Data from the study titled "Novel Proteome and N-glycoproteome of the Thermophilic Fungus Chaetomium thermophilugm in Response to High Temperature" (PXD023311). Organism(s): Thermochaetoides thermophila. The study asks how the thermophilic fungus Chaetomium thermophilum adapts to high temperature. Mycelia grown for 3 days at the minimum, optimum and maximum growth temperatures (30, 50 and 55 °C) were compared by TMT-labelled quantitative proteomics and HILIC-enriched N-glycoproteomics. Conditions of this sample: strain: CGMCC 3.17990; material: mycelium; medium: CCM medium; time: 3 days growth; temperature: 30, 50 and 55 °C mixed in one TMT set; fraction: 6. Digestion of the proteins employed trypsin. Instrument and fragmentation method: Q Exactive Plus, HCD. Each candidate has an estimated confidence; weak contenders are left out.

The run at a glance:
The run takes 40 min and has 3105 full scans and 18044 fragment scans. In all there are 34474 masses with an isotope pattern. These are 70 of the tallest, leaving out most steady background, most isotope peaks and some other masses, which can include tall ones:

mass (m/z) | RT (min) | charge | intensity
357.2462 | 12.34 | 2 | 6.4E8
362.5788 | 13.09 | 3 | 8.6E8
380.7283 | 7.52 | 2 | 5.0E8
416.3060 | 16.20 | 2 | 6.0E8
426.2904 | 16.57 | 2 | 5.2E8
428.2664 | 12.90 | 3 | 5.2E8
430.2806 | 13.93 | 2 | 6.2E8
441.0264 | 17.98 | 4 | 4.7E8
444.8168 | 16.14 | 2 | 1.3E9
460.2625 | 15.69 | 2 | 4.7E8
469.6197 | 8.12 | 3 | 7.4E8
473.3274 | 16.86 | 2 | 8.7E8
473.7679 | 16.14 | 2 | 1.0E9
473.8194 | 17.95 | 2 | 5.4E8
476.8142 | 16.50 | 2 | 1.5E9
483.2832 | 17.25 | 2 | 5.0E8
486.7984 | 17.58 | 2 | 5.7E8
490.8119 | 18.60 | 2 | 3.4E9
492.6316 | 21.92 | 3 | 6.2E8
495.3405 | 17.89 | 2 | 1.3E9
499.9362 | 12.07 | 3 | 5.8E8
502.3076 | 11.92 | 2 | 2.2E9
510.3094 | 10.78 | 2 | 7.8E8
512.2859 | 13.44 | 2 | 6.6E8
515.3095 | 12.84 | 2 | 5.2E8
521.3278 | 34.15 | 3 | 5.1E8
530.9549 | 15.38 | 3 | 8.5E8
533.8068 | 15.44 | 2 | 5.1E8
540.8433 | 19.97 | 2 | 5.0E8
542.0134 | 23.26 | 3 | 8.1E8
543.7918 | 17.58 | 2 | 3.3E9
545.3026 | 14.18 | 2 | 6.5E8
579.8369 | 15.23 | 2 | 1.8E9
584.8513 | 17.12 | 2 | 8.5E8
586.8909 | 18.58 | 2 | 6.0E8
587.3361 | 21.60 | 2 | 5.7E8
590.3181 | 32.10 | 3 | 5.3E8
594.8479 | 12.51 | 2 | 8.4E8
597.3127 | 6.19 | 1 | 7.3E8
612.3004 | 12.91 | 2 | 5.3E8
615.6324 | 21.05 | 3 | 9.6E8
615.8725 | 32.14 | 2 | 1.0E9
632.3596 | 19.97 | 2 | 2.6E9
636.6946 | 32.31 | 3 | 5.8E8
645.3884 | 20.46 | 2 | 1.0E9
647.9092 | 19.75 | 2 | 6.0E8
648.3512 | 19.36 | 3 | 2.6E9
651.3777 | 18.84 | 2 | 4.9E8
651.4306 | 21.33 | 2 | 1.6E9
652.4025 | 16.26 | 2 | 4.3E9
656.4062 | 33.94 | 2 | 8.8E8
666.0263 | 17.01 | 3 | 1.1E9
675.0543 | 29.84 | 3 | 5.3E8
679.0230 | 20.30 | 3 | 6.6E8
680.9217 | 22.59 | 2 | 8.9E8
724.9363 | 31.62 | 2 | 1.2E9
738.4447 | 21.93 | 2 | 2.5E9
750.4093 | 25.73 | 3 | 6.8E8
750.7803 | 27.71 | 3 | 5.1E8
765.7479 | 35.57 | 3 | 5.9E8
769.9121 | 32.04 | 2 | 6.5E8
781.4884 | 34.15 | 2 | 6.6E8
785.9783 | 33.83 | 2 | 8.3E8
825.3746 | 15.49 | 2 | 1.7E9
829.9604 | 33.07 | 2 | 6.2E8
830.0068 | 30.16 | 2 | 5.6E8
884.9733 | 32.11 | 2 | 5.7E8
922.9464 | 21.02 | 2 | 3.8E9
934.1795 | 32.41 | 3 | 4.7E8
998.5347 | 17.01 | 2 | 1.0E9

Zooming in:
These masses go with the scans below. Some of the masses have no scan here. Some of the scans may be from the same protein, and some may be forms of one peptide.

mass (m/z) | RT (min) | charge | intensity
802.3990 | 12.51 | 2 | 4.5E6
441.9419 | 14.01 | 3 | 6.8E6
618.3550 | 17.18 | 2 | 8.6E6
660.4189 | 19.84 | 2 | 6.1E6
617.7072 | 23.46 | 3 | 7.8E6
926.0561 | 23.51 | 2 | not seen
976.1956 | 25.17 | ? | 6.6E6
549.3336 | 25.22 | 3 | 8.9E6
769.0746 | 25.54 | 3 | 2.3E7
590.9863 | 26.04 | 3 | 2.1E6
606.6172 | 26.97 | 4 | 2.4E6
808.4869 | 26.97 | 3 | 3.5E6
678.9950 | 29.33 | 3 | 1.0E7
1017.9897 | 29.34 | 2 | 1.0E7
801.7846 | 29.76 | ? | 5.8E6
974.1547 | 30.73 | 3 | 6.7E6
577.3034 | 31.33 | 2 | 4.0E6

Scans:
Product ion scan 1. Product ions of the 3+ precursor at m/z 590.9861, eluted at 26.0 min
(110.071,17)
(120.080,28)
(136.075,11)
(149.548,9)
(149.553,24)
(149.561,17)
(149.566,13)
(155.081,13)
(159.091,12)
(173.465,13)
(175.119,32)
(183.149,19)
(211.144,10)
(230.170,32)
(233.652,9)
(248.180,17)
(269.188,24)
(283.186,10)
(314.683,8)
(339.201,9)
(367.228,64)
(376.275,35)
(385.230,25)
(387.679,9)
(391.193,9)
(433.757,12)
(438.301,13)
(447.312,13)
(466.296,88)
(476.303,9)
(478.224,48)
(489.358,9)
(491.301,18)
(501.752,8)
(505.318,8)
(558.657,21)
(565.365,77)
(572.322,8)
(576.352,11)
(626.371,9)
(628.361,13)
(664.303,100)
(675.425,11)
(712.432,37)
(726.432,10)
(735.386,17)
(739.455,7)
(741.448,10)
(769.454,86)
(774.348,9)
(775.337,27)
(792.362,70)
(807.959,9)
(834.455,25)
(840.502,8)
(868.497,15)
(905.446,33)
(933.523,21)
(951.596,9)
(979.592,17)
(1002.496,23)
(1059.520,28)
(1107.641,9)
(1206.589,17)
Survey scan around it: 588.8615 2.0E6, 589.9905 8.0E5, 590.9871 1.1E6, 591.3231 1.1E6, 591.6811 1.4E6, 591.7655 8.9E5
Labelled peaks: y1 +R = 175.119, y3 +TD = 391.193, y4 +S = 478.224, y5 +W = 664.303, y6 +Q = 792.362, y7 +L = 905.446, y8 +P = 1002.496, y8++ = 501.752, y9 +G = 1059.520, y10 +F = 1206.589, b1 +[TMT6plex]-H = 367.228, b2 +V = 466.296, b2++ = 233.652, b3 +V = 565.365, b3++ = 283.186, b4 +F = 712.432, b5 +G = 769.454, b5++ = 385.230, b6++ +P = 433.757, b7 +L = 979.592, b8 +Q = 1107.641, y6-H2O = 774.348, y6-NH3 = 775.337, y6-H2O++ = 387.679, a2 = 438.301, a7 = 951.596, int GP = 155.081, int PL-CO = 183.149, int PL = 211.144, int PLQ = 339.201, imm. H = 110.071, imm. F = 120.080, imm. W = 159.091, whole tag = 230.170
First choice: [TMT6plex]-HVVFGPLQWSTDR
Estimated confidence: 99%
Lower-ranked matches: none

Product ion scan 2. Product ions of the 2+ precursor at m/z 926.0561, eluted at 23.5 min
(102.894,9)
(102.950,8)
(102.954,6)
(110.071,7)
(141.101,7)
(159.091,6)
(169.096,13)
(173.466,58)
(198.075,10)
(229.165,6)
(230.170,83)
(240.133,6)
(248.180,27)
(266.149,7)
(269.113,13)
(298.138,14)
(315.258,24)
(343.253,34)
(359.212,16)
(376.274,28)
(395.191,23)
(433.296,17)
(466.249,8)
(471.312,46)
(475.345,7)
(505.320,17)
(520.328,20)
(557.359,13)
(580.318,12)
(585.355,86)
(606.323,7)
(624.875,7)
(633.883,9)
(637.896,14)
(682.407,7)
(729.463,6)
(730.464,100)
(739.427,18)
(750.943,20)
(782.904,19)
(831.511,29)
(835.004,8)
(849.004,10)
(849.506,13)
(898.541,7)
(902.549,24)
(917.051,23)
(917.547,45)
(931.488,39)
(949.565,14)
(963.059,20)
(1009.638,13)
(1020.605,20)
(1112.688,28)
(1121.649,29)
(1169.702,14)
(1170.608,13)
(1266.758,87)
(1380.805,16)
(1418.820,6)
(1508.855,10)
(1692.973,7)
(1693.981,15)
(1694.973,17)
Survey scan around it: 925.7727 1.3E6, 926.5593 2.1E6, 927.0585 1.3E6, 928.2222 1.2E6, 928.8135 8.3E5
Labelled peaks: y1 +K[TMT6plex] = 376.274, y2 +G = 433.296, y3 +S = 520.328, y5 +PL = 730.464, y6 +T = 831.511, y7 +A = 902.549, y9 +PL = 1112.688, y10 +G = 1169.702, y11 +P = 1266.758, y11++ = 633.883, y12 +N = 1380.805, y13 +Q = 1508.855, b1 +[TMT6plex]-I = 343.253, b2 +Q = 471.312, b3 +N = 585.355, b4 +P = 682.407, b5 +G = 739.427, b7 +PL = 949.565, b8 +A = 1020.605, b9 +T = 1121.649, b12 +PLS = 1418.820, y11-H2O++ = 624.875, a1 = 315.258, a3 = 557.359, parent-H2O++ = 917.051, parent-NH3++ = 917.547, whole tag = 230.170
First choice: [TMT6plex]-IQNPGPLATPLSGK[TMT6plex]
Estimated confidence: 99%
Lower-ranked matches: none

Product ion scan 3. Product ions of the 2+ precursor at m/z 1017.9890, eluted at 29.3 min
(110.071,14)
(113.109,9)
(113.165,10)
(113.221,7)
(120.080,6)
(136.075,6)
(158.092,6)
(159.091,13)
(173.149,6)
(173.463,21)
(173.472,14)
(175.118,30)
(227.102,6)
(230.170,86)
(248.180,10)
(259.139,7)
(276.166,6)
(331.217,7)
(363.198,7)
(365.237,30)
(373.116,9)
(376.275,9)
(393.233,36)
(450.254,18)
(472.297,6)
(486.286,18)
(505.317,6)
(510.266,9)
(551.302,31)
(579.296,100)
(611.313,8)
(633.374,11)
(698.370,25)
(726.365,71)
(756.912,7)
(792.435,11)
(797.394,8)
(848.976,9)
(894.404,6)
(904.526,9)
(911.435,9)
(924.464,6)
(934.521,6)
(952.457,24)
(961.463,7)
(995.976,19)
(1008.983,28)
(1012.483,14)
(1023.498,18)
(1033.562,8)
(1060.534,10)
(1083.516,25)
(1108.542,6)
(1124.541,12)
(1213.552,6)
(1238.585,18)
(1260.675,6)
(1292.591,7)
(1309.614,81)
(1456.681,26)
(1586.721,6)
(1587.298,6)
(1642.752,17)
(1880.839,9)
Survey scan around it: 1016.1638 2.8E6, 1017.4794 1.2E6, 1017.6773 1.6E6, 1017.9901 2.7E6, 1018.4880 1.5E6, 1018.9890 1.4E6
Labelled peaks: y1 +R = 175.118, y2 +T = 276.166, y3 +S = 363.198, y4 +F = 510.266, y5 +T = 611.313, y6 +W = 797.394, y7 +N = 911.435, y8 +T = 1012.483, y9 +A = 1083.516, y11 +PE = 1309.614, y12 +F = 1456.681, y14 +GE = 1642.752, b1 +[TMT6plex]-Y = 393.233, b2 +G = 450.254, b3 +E = 579.296, b4 +F = 726.365, b6 +PE = 952.457, b7 +A = 1023.498, b8 +T = 1124.541, b9 +N = 1238.585, y1-NH3 = 158.092, y2-NH3 = 259.139, y7-NH3 = 894.404, y11-NH3 = 1292.591, a1 = 365.237, a3 = 551.302, a4 = 698.370, a6 = 924.464, parent-H2O++ = 1008.983, int PE = 227.102, imm. F = 120.080, imm. Y = 136.075, imm. W = 159.091, whole tag = 230.170
First choice: [TMT6plex]-YGEFPEATNWTFSTR
Estimated confidence: 99%
Lower-ranked matches: none

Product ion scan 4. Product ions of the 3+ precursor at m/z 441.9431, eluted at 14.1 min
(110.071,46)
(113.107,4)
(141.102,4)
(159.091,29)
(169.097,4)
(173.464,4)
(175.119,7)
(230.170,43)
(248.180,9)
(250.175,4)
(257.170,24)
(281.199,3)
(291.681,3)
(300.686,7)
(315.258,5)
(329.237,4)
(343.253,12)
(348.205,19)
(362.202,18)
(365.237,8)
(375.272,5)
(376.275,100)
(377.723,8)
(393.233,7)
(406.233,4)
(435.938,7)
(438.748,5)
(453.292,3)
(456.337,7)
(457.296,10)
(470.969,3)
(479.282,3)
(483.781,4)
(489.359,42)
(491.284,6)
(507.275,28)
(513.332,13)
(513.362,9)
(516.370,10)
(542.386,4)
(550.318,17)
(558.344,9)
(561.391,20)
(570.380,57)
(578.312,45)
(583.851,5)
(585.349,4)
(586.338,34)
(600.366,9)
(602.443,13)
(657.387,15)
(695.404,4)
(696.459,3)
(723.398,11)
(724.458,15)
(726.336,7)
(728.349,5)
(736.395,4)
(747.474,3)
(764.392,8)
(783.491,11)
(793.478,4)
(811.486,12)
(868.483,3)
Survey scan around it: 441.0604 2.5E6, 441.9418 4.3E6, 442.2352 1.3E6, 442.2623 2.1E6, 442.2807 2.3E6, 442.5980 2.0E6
Labelled peaks: y1 +K[TMT6plex] = 376.275, y2 +H = 513.332, y2++ = 257.170, y3 +S = 600.366, y3++ = 300.686, y4 +G = 657.387, y5++ +P = 377.723, y6++ +G = 406.233, y7 +G = 868.483, y8++ +L = 491.284, b1 +[TMT6plex]-L = 343.253, b2 +L = 456.337, b3 +G = 513.362, b4 +G = 570.380, b6 +PG = 724.458, b7 +S = 811.486, y3-H2O++ = 291.681, b7-H2O = 793.478, a1 = 315.258, a4 = 542.386, a6 = 696.459, a7 = 783.491, parent-H2O+++ = 435.938, imm. H = 110.071, whole tag = 230.170
First choice: [TMT6plex]-LLGGPGSHK[TMT6plex]
Estimated confidence: 99%
Lower-ranked matches: none

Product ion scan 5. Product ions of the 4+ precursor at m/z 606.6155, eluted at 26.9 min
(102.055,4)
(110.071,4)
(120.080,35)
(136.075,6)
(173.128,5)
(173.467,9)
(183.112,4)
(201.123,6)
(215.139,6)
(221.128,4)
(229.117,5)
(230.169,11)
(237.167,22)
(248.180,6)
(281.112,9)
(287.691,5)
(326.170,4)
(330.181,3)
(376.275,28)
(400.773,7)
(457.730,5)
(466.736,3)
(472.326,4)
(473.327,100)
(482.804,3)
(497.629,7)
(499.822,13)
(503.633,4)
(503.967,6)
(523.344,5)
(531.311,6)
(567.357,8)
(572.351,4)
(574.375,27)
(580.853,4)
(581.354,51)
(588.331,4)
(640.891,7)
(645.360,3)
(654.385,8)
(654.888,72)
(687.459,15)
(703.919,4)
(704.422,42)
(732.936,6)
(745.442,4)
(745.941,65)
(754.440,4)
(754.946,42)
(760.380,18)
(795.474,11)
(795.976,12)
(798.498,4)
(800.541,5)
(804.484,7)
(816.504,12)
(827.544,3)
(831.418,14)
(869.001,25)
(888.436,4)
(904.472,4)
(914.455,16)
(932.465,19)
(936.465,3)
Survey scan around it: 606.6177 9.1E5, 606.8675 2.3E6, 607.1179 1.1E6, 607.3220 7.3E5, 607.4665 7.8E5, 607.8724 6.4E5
Labelled peaks: y1 +K[TMT6plex] = 376.275, y2 +P = 473.327, y2++ = 237.167, y3 +T = 574.375, y3++ = 287.691, y4 +I = 687.459, y5 +E = 816.504, b3 +[TMT6plex]-K[TMT6plex]NV = 800.541, b3++ = 400.773, b5++ +PT = 499.822, b6++ +Y = 581.354, b7++ +F = 654.888, b8++ +V = 704.422, b9++ +T = 754.946, b10++ +V = 804.484, b11++ +E = 869.001, y5-H2O = 798.498, b6-H2O++ = 572.351, b9-H2O++ = 745.941, b10-H2O++ = 795.474, int VT-CO = 173.128, int VT-H2O = 183.112, int VT = 201.123, int IT = 215.139, int VE = 229.117, imm. E = 102.055, imm. F = 120.080, imm. Y = 136.075, whole tag = 230.169, b10-H2O++ M+1 = 795.976
First choice: [TMT6plex]-K[TMT6plex]NVPTYFVTVEITPK[TMT6plex]
Estimated confidence: 99%
Lower-ranked matches: none

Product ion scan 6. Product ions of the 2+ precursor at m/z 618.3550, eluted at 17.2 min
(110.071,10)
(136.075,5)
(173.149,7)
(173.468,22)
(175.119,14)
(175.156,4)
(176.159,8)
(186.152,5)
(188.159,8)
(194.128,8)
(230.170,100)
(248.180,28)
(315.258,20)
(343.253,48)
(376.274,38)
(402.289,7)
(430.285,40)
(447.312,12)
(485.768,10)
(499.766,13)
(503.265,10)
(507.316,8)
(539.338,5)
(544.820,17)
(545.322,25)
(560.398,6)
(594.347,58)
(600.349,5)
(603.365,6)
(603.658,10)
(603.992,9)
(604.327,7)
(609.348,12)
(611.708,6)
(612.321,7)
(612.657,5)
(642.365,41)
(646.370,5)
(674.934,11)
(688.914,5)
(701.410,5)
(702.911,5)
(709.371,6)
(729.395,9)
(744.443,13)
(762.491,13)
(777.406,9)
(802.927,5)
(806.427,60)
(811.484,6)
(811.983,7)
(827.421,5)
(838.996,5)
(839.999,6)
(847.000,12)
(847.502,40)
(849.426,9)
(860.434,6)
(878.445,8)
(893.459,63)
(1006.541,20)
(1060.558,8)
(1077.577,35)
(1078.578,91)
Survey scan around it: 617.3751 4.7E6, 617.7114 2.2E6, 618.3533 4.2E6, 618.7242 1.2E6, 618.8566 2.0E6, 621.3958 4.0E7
Labelled peaks: y1 +K[TMT6plex] = 376.274, y2 +M = 507.316, y3 +S = 594.347, y4 +D = 709.371, y5 +P = 806.427, y6 +S = 893.459, b1 +[TMT6plex]-L = 343.253, b2 +S = 430.285, b4 +PD = 642.365, b5 +S = 729.395, b6 +M = 860.434, a1 = 315.258, a2 = 402.289, parent-H2O++ = 609.348, whole tag = 230.170
First choice: [TMT6plex]-LSPDSMK[TMT6plex]
Estimated confidence: 99%
Lower-ranked matches: none

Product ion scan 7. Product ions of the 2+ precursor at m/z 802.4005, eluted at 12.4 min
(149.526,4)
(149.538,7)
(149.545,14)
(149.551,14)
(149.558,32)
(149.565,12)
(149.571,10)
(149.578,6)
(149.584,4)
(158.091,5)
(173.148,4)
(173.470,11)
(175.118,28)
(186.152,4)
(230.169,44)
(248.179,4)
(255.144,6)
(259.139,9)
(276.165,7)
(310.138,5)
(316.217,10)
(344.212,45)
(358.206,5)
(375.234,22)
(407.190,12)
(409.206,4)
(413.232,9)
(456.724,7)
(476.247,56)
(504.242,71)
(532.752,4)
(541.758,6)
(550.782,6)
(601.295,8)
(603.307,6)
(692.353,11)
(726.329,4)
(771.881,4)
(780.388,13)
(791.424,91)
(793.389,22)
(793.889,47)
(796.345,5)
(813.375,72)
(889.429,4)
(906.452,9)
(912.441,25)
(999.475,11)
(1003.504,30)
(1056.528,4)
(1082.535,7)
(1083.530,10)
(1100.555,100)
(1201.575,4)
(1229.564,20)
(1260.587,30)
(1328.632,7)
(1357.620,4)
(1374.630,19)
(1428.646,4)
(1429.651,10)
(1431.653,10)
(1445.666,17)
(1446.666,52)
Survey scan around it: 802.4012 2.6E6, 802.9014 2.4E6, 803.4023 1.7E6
Labelled peaks: y1 +R = 175.118, y2 +T = 276.165, y3 +V = 375.234, y6 +STE = 692.353, y7 +V = 791.424, y8 +D = 906.452, y9 +P = 1003.504, y10 +P = 1100.555, y10++ = 550.782, y11 +C[Carbamidomethyl] = 1260.587, b1 +[TMT6plex]-N = 344.212, b2 +C[Carbamidomethyl] = 504.242, b3 +P = 601.295, b5 +PD = 813.375, b6 +V = 912.441, b7 +S = 999.475, b9 +TE = 1229.564, b10 +V = 1328.632, y1-NH3 = 158.091, y2-NH3 = 259.139, y3-NH3 = 358.206, y8-NH3 = 889.429, y10-NH3 = 1083.530, b5-NH3 = 796.345, a1 = 316.217, a2 = 476.247, a9 = 1201.575, parent-H2O++ = 793.389, parent-NH3++ = 793.889, int PPD = 310.138, int PPDV = 409.206, whole tag = 230.169
First choice: [TMT6plex]-NC[Carbamidomethyl]PPDVSTEVTR
Estimated confidence: 99%
Lower-ranked matches: none

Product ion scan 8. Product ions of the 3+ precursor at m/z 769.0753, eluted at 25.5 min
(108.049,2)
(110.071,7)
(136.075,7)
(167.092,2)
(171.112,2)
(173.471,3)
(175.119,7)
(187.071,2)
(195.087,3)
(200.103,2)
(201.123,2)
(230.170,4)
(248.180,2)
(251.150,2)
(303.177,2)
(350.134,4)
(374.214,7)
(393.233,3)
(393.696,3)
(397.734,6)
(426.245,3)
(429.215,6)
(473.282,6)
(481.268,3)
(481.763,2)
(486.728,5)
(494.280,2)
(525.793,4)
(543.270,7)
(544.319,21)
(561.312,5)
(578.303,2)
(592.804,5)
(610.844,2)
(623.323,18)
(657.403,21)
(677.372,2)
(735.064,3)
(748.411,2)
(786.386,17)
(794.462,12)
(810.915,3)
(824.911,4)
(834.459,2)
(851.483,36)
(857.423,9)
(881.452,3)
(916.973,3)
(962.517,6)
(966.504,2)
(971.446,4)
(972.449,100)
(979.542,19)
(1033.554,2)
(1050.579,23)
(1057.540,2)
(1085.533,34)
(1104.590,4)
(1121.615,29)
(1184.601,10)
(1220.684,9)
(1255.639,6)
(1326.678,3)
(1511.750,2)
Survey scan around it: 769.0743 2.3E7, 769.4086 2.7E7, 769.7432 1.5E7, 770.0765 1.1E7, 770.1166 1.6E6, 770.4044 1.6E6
Labelled peaks: y1 +R = 175.119, y2 +Q = 303.177, y3 +A = 374.214, y4 +V = 473.282, y5 +A = 544.319, y6 +L = 657.403, y7 +H = 794.462, y7++ = 397.734, y8 +G = 851.483, y8++ = 426.245, y9 +Q = 979.542, y10 +A = 1050.579, y10++ = 525.793, y11 +A = 1121.615, y11++ = 561.312, y12 +V = 1220.684, y12++ = 610.844, b1 +[TMT6plex]-Y = 393.233, b2 +T = 494.280, b3 +E = 623.323, b4 +Y = 786.386, b5 +A = 857.423, b6 +D = 972.449, b7 +I = 1085.533, b8 +V = 1184.601, b9 +A = 1255.639, b10 +A = 1326.678, b12 +QG = 1511.750, b13++ +H = 824.911, b14++ +L = 881.452, b15++ +A = 916.973, b16++ +V = 966.504, y8-NH3 = 834.459, y9-NH3 = 962.517, y9-NH3++ = 481.763, y10-NH3 = 1033.554, y11-NH3 = 1104.590, b18-NH3++ = 1057.540, int GH-CO = 167.092, int VA = 171.112, int AD = 187.071, int GH = 195.087, int AQ = 200.103, int HL = 251.150, int YAD = 350.134, imm. H = 110.071, imm. Y = 136.075, whole tag = 230.170
First choice: [TMT6plex]-YTEYADIVAAQGHLAVAQR
Estimated confidence: 99%
Lower-ranked matches: none

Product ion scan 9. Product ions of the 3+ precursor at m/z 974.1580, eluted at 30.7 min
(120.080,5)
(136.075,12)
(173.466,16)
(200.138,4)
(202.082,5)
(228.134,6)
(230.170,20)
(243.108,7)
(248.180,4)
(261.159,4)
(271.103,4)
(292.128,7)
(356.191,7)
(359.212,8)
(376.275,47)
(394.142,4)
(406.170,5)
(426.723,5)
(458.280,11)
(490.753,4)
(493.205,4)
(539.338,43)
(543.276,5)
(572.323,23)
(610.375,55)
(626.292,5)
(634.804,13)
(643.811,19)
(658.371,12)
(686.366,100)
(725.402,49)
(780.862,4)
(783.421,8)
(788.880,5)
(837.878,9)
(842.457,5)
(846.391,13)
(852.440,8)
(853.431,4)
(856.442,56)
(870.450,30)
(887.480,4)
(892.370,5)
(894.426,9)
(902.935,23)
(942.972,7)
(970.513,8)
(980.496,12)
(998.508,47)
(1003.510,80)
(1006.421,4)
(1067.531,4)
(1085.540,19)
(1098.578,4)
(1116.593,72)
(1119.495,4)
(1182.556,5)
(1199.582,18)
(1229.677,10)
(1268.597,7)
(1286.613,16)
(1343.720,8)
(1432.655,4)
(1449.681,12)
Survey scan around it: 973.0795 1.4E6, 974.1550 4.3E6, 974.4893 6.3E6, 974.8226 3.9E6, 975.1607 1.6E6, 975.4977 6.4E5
Labelled peaks: y1 +K[TMT6plex] = 376.275, y2 +Y = 539.338, y3 +A = 610.375, y4 +D = 725.402, y5 +M = 856.442, y6 +F = 1003.510, y7 +L = 1116.593, y8 +I = 1229.677, y9 +N = 1343.720, b1 +[TMT6plex]-E = 359.212, b2 +V = 458.280, b3 +N = 572.323, b4 +N = 686.366, b5 +P = 783.421, b6 +S = 870.450, b7 +Q = 998.508, b8 +S = 1085.540, b9 +N = 1199.582, b10 +S = 1286.613, b11 +Y = 1449.681, y7-H2O = 1098.578, b6-H2O = 852.440, b6-NH3 = 853.431, b7-H2O = 980.496, b8-H2O = 1067.531, b9-NH3 = 1182.556, b10-H2O = 1268.597, b11-NH3 = 1432.655, a4 = 658.371, a6 = 842.457, a7 = 970.513, int NI-CO = 200.138, int SN = 202.082, int NI = 228.134, int QN = 243.108, int LF = 261.159, int YQ = 292.128, int QNI = 356.191, int FMD = 394.142, int YQN = 406.170, int NSYQ = 493.205, imm. F = 120.080, imm. Y = 136.075, whole tag = 230.170
First choice: [TMT6plex]-EVNNPSQSNSYQNILFMDAYK[TMT6plex]
Estimated confidence: 99%
Lower-ranked matches: none

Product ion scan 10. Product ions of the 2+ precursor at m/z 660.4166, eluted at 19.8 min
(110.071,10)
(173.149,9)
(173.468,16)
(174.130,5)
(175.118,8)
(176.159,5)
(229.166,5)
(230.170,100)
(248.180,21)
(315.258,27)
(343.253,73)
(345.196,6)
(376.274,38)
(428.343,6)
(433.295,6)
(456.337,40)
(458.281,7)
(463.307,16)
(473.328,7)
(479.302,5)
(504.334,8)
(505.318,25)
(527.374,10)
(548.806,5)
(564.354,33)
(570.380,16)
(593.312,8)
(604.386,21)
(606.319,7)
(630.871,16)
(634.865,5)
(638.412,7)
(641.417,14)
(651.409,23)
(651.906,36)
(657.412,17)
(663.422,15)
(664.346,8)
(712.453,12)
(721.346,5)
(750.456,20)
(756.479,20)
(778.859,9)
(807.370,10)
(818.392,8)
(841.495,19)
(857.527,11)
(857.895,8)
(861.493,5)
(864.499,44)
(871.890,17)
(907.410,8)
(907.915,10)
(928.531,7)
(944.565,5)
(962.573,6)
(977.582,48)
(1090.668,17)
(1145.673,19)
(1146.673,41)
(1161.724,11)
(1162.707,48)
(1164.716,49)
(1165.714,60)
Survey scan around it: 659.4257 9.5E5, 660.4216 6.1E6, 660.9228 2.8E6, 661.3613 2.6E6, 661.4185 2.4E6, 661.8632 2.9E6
Labelled peaks: y1 +K[TMT6plex] = 376.274, y2 +S = 463.307, y3 +T = 564.354, y4 +V = 663.422, y5 +S = 750.456, y6 +N = 864.499, y7 +I = 977.582, b1 +[TMT6plex]-L = 343.253, b2 +I = 456.337, b3 +N = 570.380, b4 +S = 657.412, b5 +V = 756.479, b6 +T = 857.527, b7 +S = 944.565, a1 = 315.258, a2 = 428.343, parent-H2O++ = 651.409, parent-NH3++ = 651.906, whole tag = 230.170
First choice: [TMT6plex]-LINSVTSK[TMT6plex]
Estimated confidence: 99%
Lower-ranked matches: none

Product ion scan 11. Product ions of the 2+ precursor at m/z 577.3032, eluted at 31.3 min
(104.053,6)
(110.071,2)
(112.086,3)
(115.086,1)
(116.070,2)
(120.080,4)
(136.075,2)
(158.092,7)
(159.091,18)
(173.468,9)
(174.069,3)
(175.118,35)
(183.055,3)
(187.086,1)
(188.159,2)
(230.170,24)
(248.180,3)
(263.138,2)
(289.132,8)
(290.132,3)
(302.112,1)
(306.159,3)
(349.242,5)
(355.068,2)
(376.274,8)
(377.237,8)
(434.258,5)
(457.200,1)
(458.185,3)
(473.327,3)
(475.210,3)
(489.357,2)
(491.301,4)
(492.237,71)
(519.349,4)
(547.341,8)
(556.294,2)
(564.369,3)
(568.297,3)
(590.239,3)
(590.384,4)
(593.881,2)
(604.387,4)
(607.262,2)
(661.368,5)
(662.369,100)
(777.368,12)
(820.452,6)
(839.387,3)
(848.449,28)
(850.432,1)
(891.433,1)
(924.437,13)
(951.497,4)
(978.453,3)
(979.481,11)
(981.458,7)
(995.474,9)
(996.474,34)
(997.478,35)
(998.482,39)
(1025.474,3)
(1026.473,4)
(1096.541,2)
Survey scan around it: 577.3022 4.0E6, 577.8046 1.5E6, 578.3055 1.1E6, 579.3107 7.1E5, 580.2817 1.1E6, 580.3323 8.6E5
Labelled peaks: y1 +R = 175.118, y2 +M = 306.159, y3 +W = 492.237, y4 +D = 607.262, y6 +GL = 777.368, b1 +[TMT6plex]-F = 377.237, b2 +G = 434.258, b3 +L = 547.341, b4 +D = 662.369, b5 +W = 848.449, b6 +M = 979.481, y1-NH3 = 158.092, y2-NH3 = 289.132, y3-NH3 = 475.210, y4-NH3 = 590.239, a1 = 349.242, a3 = 519.349, a5 = 820.452, a6 = 951.497, parent-H2O++ = 568.297, int DW = 302.112, imm. M = 104.053, imm. R-NH3 = 112.086, imm. F = 120.080, imm. W = 159.091, whole tag = 230.170
First choice: [TMT6plex]-FGLDWMR
Estimated confidence: 99%
Lower-ranked matches: none

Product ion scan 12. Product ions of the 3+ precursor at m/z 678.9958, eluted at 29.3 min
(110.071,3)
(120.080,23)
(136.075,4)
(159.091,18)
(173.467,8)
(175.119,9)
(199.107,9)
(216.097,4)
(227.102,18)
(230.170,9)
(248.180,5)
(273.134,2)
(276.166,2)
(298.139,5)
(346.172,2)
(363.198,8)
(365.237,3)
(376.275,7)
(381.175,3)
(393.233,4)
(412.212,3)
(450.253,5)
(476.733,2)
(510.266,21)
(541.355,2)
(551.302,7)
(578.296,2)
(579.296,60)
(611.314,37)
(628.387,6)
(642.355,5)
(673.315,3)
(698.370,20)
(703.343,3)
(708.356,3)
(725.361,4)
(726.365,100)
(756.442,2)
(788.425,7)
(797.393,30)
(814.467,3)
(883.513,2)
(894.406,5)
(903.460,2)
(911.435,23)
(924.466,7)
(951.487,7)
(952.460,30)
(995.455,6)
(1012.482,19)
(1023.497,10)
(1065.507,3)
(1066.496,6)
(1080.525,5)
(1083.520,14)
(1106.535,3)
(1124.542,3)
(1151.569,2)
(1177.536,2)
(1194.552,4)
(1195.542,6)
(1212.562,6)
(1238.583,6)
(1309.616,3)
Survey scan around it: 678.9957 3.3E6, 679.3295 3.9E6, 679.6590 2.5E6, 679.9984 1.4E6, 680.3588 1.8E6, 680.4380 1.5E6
Same neutral mass as scan 3, at another charge and at about the same time. Shared peaks include scan 3's y3, y4, y5, y6, y7, y8, y9 and y11.
Labelled peaks: y1 +R = 175.119, y2 +T = 276.166, y3 +S = 363.198, y4 +F = 510.266, y5 +T = 611.314, y6 +W = 797.393, y7 +N = 911.435, y8 +T = 1012.482, y9 +A = 1083.520, y10 +E = 1212.562, y11 +P = 1309.616, b1 +[TMT6plex]-Y = 393.233, b2 +G = 450.253, b3 +E = 579.296, b4 +F = 726.365, b6 +PE = 952.460, b7 +A = 1023.497, b8 +T = 1124.542, b9 +N = 1238.583, y3-NH3 = 346.172, y7-NH3 = 894.406, y8-NH3 = 995.455, y9-H2O = 1065.507, y9-NH3 = 1066.496, y10-H2O = 1194.552, y10-NH3 = 1195.542, b4-H2O = 708.356, b8-H2O = 1106.535, a1 = 365.237, a3 = 551.302, a4 = 698.370, a6 = 924.466, parent-NH3+++ = 673.315, int PE-CO = 199.107, int TN = 216.097, int PE = 227.102, int PEA = 298.139, imm. F = 120.080, imm. Y = 136.075, imm. W = 159.091, whole tag = 230.170
First choice: [TMT6plex]-YGEFPEATNWTFSTR
Estimated confidence: 99%
Lower-ranked matches: none

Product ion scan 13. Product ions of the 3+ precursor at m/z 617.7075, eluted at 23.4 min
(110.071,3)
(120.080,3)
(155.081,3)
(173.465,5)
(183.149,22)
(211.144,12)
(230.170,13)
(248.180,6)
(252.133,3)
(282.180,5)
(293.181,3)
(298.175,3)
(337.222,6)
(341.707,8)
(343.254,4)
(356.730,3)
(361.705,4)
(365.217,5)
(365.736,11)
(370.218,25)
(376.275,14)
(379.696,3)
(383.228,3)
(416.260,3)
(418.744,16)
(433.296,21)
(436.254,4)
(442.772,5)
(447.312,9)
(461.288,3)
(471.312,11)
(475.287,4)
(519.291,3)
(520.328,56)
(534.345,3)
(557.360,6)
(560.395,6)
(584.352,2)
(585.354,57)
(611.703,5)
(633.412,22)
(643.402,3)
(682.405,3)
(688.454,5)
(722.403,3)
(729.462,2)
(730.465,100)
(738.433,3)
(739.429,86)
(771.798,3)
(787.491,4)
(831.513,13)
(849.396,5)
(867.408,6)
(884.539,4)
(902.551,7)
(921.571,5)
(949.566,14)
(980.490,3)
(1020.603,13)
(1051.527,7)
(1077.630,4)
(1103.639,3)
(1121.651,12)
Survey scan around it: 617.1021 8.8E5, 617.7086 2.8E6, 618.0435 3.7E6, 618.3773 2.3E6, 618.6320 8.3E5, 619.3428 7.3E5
The same neutral mass as scan 2, in a different charge state and at about the same time. Recurring here: that scan's b8, b9, y1, y2, y3, y5, y6 and y7.
Labelled peaks: y1 +K[TMT6plex] = 376.275, y2 +G = 433.296, y3 +S = 520.328, y4 +L = 633.412, y5 +P = 730.465, y5++ = 365.736, y6 +T = 831.513, y6++ = 416.260, y7 +A = 902.551, b1 +[TMT6plex]-I = 343.254, b2 +Q = 471.312, b3 +N = 585.354, b4 +P = 682.405, b5 +G = 739.429, b7 +PL = 949.566, b8 +A = 1020.603, b9 +T = 1121.651, y5-H2O++ = 356.730, y7-H2O = 884.539, y7-H2O++ = 442.772, b5-NH3 = 722.403, b9-H2O = 1103.639, a3 = 557.360, a7 = 921.571, parent-H2O+++ = 611.703, int PG = 155.081, int PL-CO = 183.149, int PL = 211.144, int PGP = 252.133, int PLA = 282.180, int PLS = 298.175, int PGPL = 365.217, int PLAT = 383.228, int PGPLA = 436.254, whole tag = 230.170
First choice: [TMT6plex]-IQNPGPLATPLSGK[TMT6plex]
Estimated confidence: 99%
Lower-ranked matches: none

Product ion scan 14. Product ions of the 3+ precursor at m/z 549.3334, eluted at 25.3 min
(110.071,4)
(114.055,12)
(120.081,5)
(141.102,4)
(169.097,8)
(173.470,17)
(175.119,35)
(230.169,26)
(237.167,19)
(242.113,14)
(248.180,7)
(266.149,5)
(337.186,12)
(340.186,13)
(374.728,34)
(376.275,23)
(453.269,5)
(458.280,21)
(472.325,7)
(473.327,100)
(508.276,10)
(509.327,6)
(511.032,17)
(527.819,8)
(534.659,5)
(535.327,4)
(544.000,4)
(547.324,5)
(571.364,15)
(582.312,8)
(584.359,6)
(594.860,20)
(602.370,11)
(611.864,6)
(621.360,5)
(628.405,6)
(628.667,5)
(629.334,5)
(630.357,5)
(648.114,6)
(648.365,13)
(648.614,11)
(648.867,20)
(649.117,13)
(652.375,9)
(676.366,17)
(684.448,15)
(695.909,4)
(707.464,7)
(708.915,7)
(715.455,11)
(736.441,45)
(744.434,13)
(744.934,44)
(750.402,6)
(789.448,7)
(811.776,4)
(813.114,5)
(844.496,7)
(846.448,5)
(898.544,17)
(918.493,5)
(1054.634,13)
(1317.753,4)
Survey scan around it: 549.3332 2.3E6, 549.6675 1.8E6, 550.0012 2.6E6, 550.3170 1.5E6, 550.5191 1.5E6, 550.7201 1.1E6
Labelled peaks: y1 +R = 175.119, y4++ +K[TMT6plex]TD = 374.728, y8++ = 594.860, y9++ +D = 652.375, b2 +[TMT6plex]-ID = 458.280, b3 +L = 571.364, b4 +L = 684.448, b6 +VD = 898.544, b7++ +K[TMT6plex] = 628.405, b9++ +TD = 736.441, y5-NH3 = 846.448, whole tag = 230.169
First choice: [TMT6plex]-IDLLVDK[TMT6plex]TDR
Estimated confidence: 99%
Lower-ranked matches: none

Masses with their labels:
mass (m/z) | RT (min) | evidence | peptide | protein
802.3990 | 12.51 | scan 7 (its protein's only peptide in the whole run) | [TMT6plex]-NC[Carbamidomethyl]PPDVSTEVTR | Uncharacterized protein (G0S6A5) (rests on one peptide)
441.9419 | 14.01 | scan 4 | [TMT6plex]-LLGGPGSHK[TMT6plex] | NUP145
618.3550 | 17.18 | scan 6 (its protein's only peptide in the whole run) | [TMT6plex]-LSPDSMK[TMT6plex] | E3 ubiquitin-protein ligase CHIP (G0S7A9) (rests on one peptide)
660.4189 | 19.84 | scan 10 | [TMT6plex]-LINSVTSK[TMT6plex] | Protein transport protein SEC31 (G0RZE3)
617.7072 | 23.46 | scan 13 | [TMT6plex]-IQNPGPLATPLSGK[TMT6plex] | NUP145
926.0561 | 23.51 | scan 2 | [TMT6plex]-IQNPGPLATPLSGK[TMT6plex] | NUP145
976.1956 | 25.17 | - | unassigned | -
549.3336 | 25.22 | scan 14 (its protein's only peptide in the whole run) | [TMT6plex]-IDLLVDK[TMT6plex]TDR | Synaptobrevin homolog YKT6 (G0S5G3) (rests on one peptide)
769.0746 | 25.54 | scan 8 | [TMT6plex]-YTEYADIVAAQGHLAVAQR | Protein transport protein SEC31 (G0RZE3)
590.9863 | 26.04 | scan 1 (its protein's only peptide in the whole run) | [TMT6plex]-HVVFGPLQWSTDR | Carboxypeptidase-like protein (G0S708) (rests on one peptide)
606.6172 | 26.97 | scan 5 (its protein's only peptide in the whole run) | [TMT6plex]-K[TMT6plex]NVPTYFVTVEITPK[TMT6plex] | Signal peptidase complex subunit 2 (G0S091) (rests on one peptide)
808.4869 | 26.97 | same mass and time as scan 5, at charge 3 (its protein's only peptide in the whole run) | [TMT6plex]-K[TMT6plex]NVPTYFVTVEITPK[TMT6plex] | Signal peptidase complex subunit 2 (G0S091) (rests on one peptide)
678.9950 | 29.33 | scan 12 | [TMT6plex]-YGEFPEATNWTFSTR | Protein transport protein SEC31 (G0RZE3)
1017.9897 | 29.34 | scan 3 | [TMT6plex]-YGEFPEATNWTFSTR | Protein transport protein SEC31 (G0RZE3)
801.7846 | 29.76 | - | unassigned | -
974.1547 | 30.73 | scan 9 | [TMT6plex]-EVNNPSQSNSYQNILFMDAYK[TMT6plex] | NUP145
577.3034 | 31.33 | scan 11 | [TMT6plex]-FGLDWMR | NUP145

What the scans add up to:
- Scans 2, 4, 9, 11 and 13: 4 peptides of Nucleoporin NUP145 (NUP145, G0SAK3, Chaetomium thermophilum). These scans cover residues 184-204, 609-622, 723-731 and 1473-1479 of its 1793 residues.
- Scans 3, 8, 10 and 12: 3 peptides of Protein transport protein SEC31 (CTHT_0002660, G0RZE3, Chaetomium thermophilum). These scans cover residues 290-304, 608-615 and 746-764 of its 1235 residues.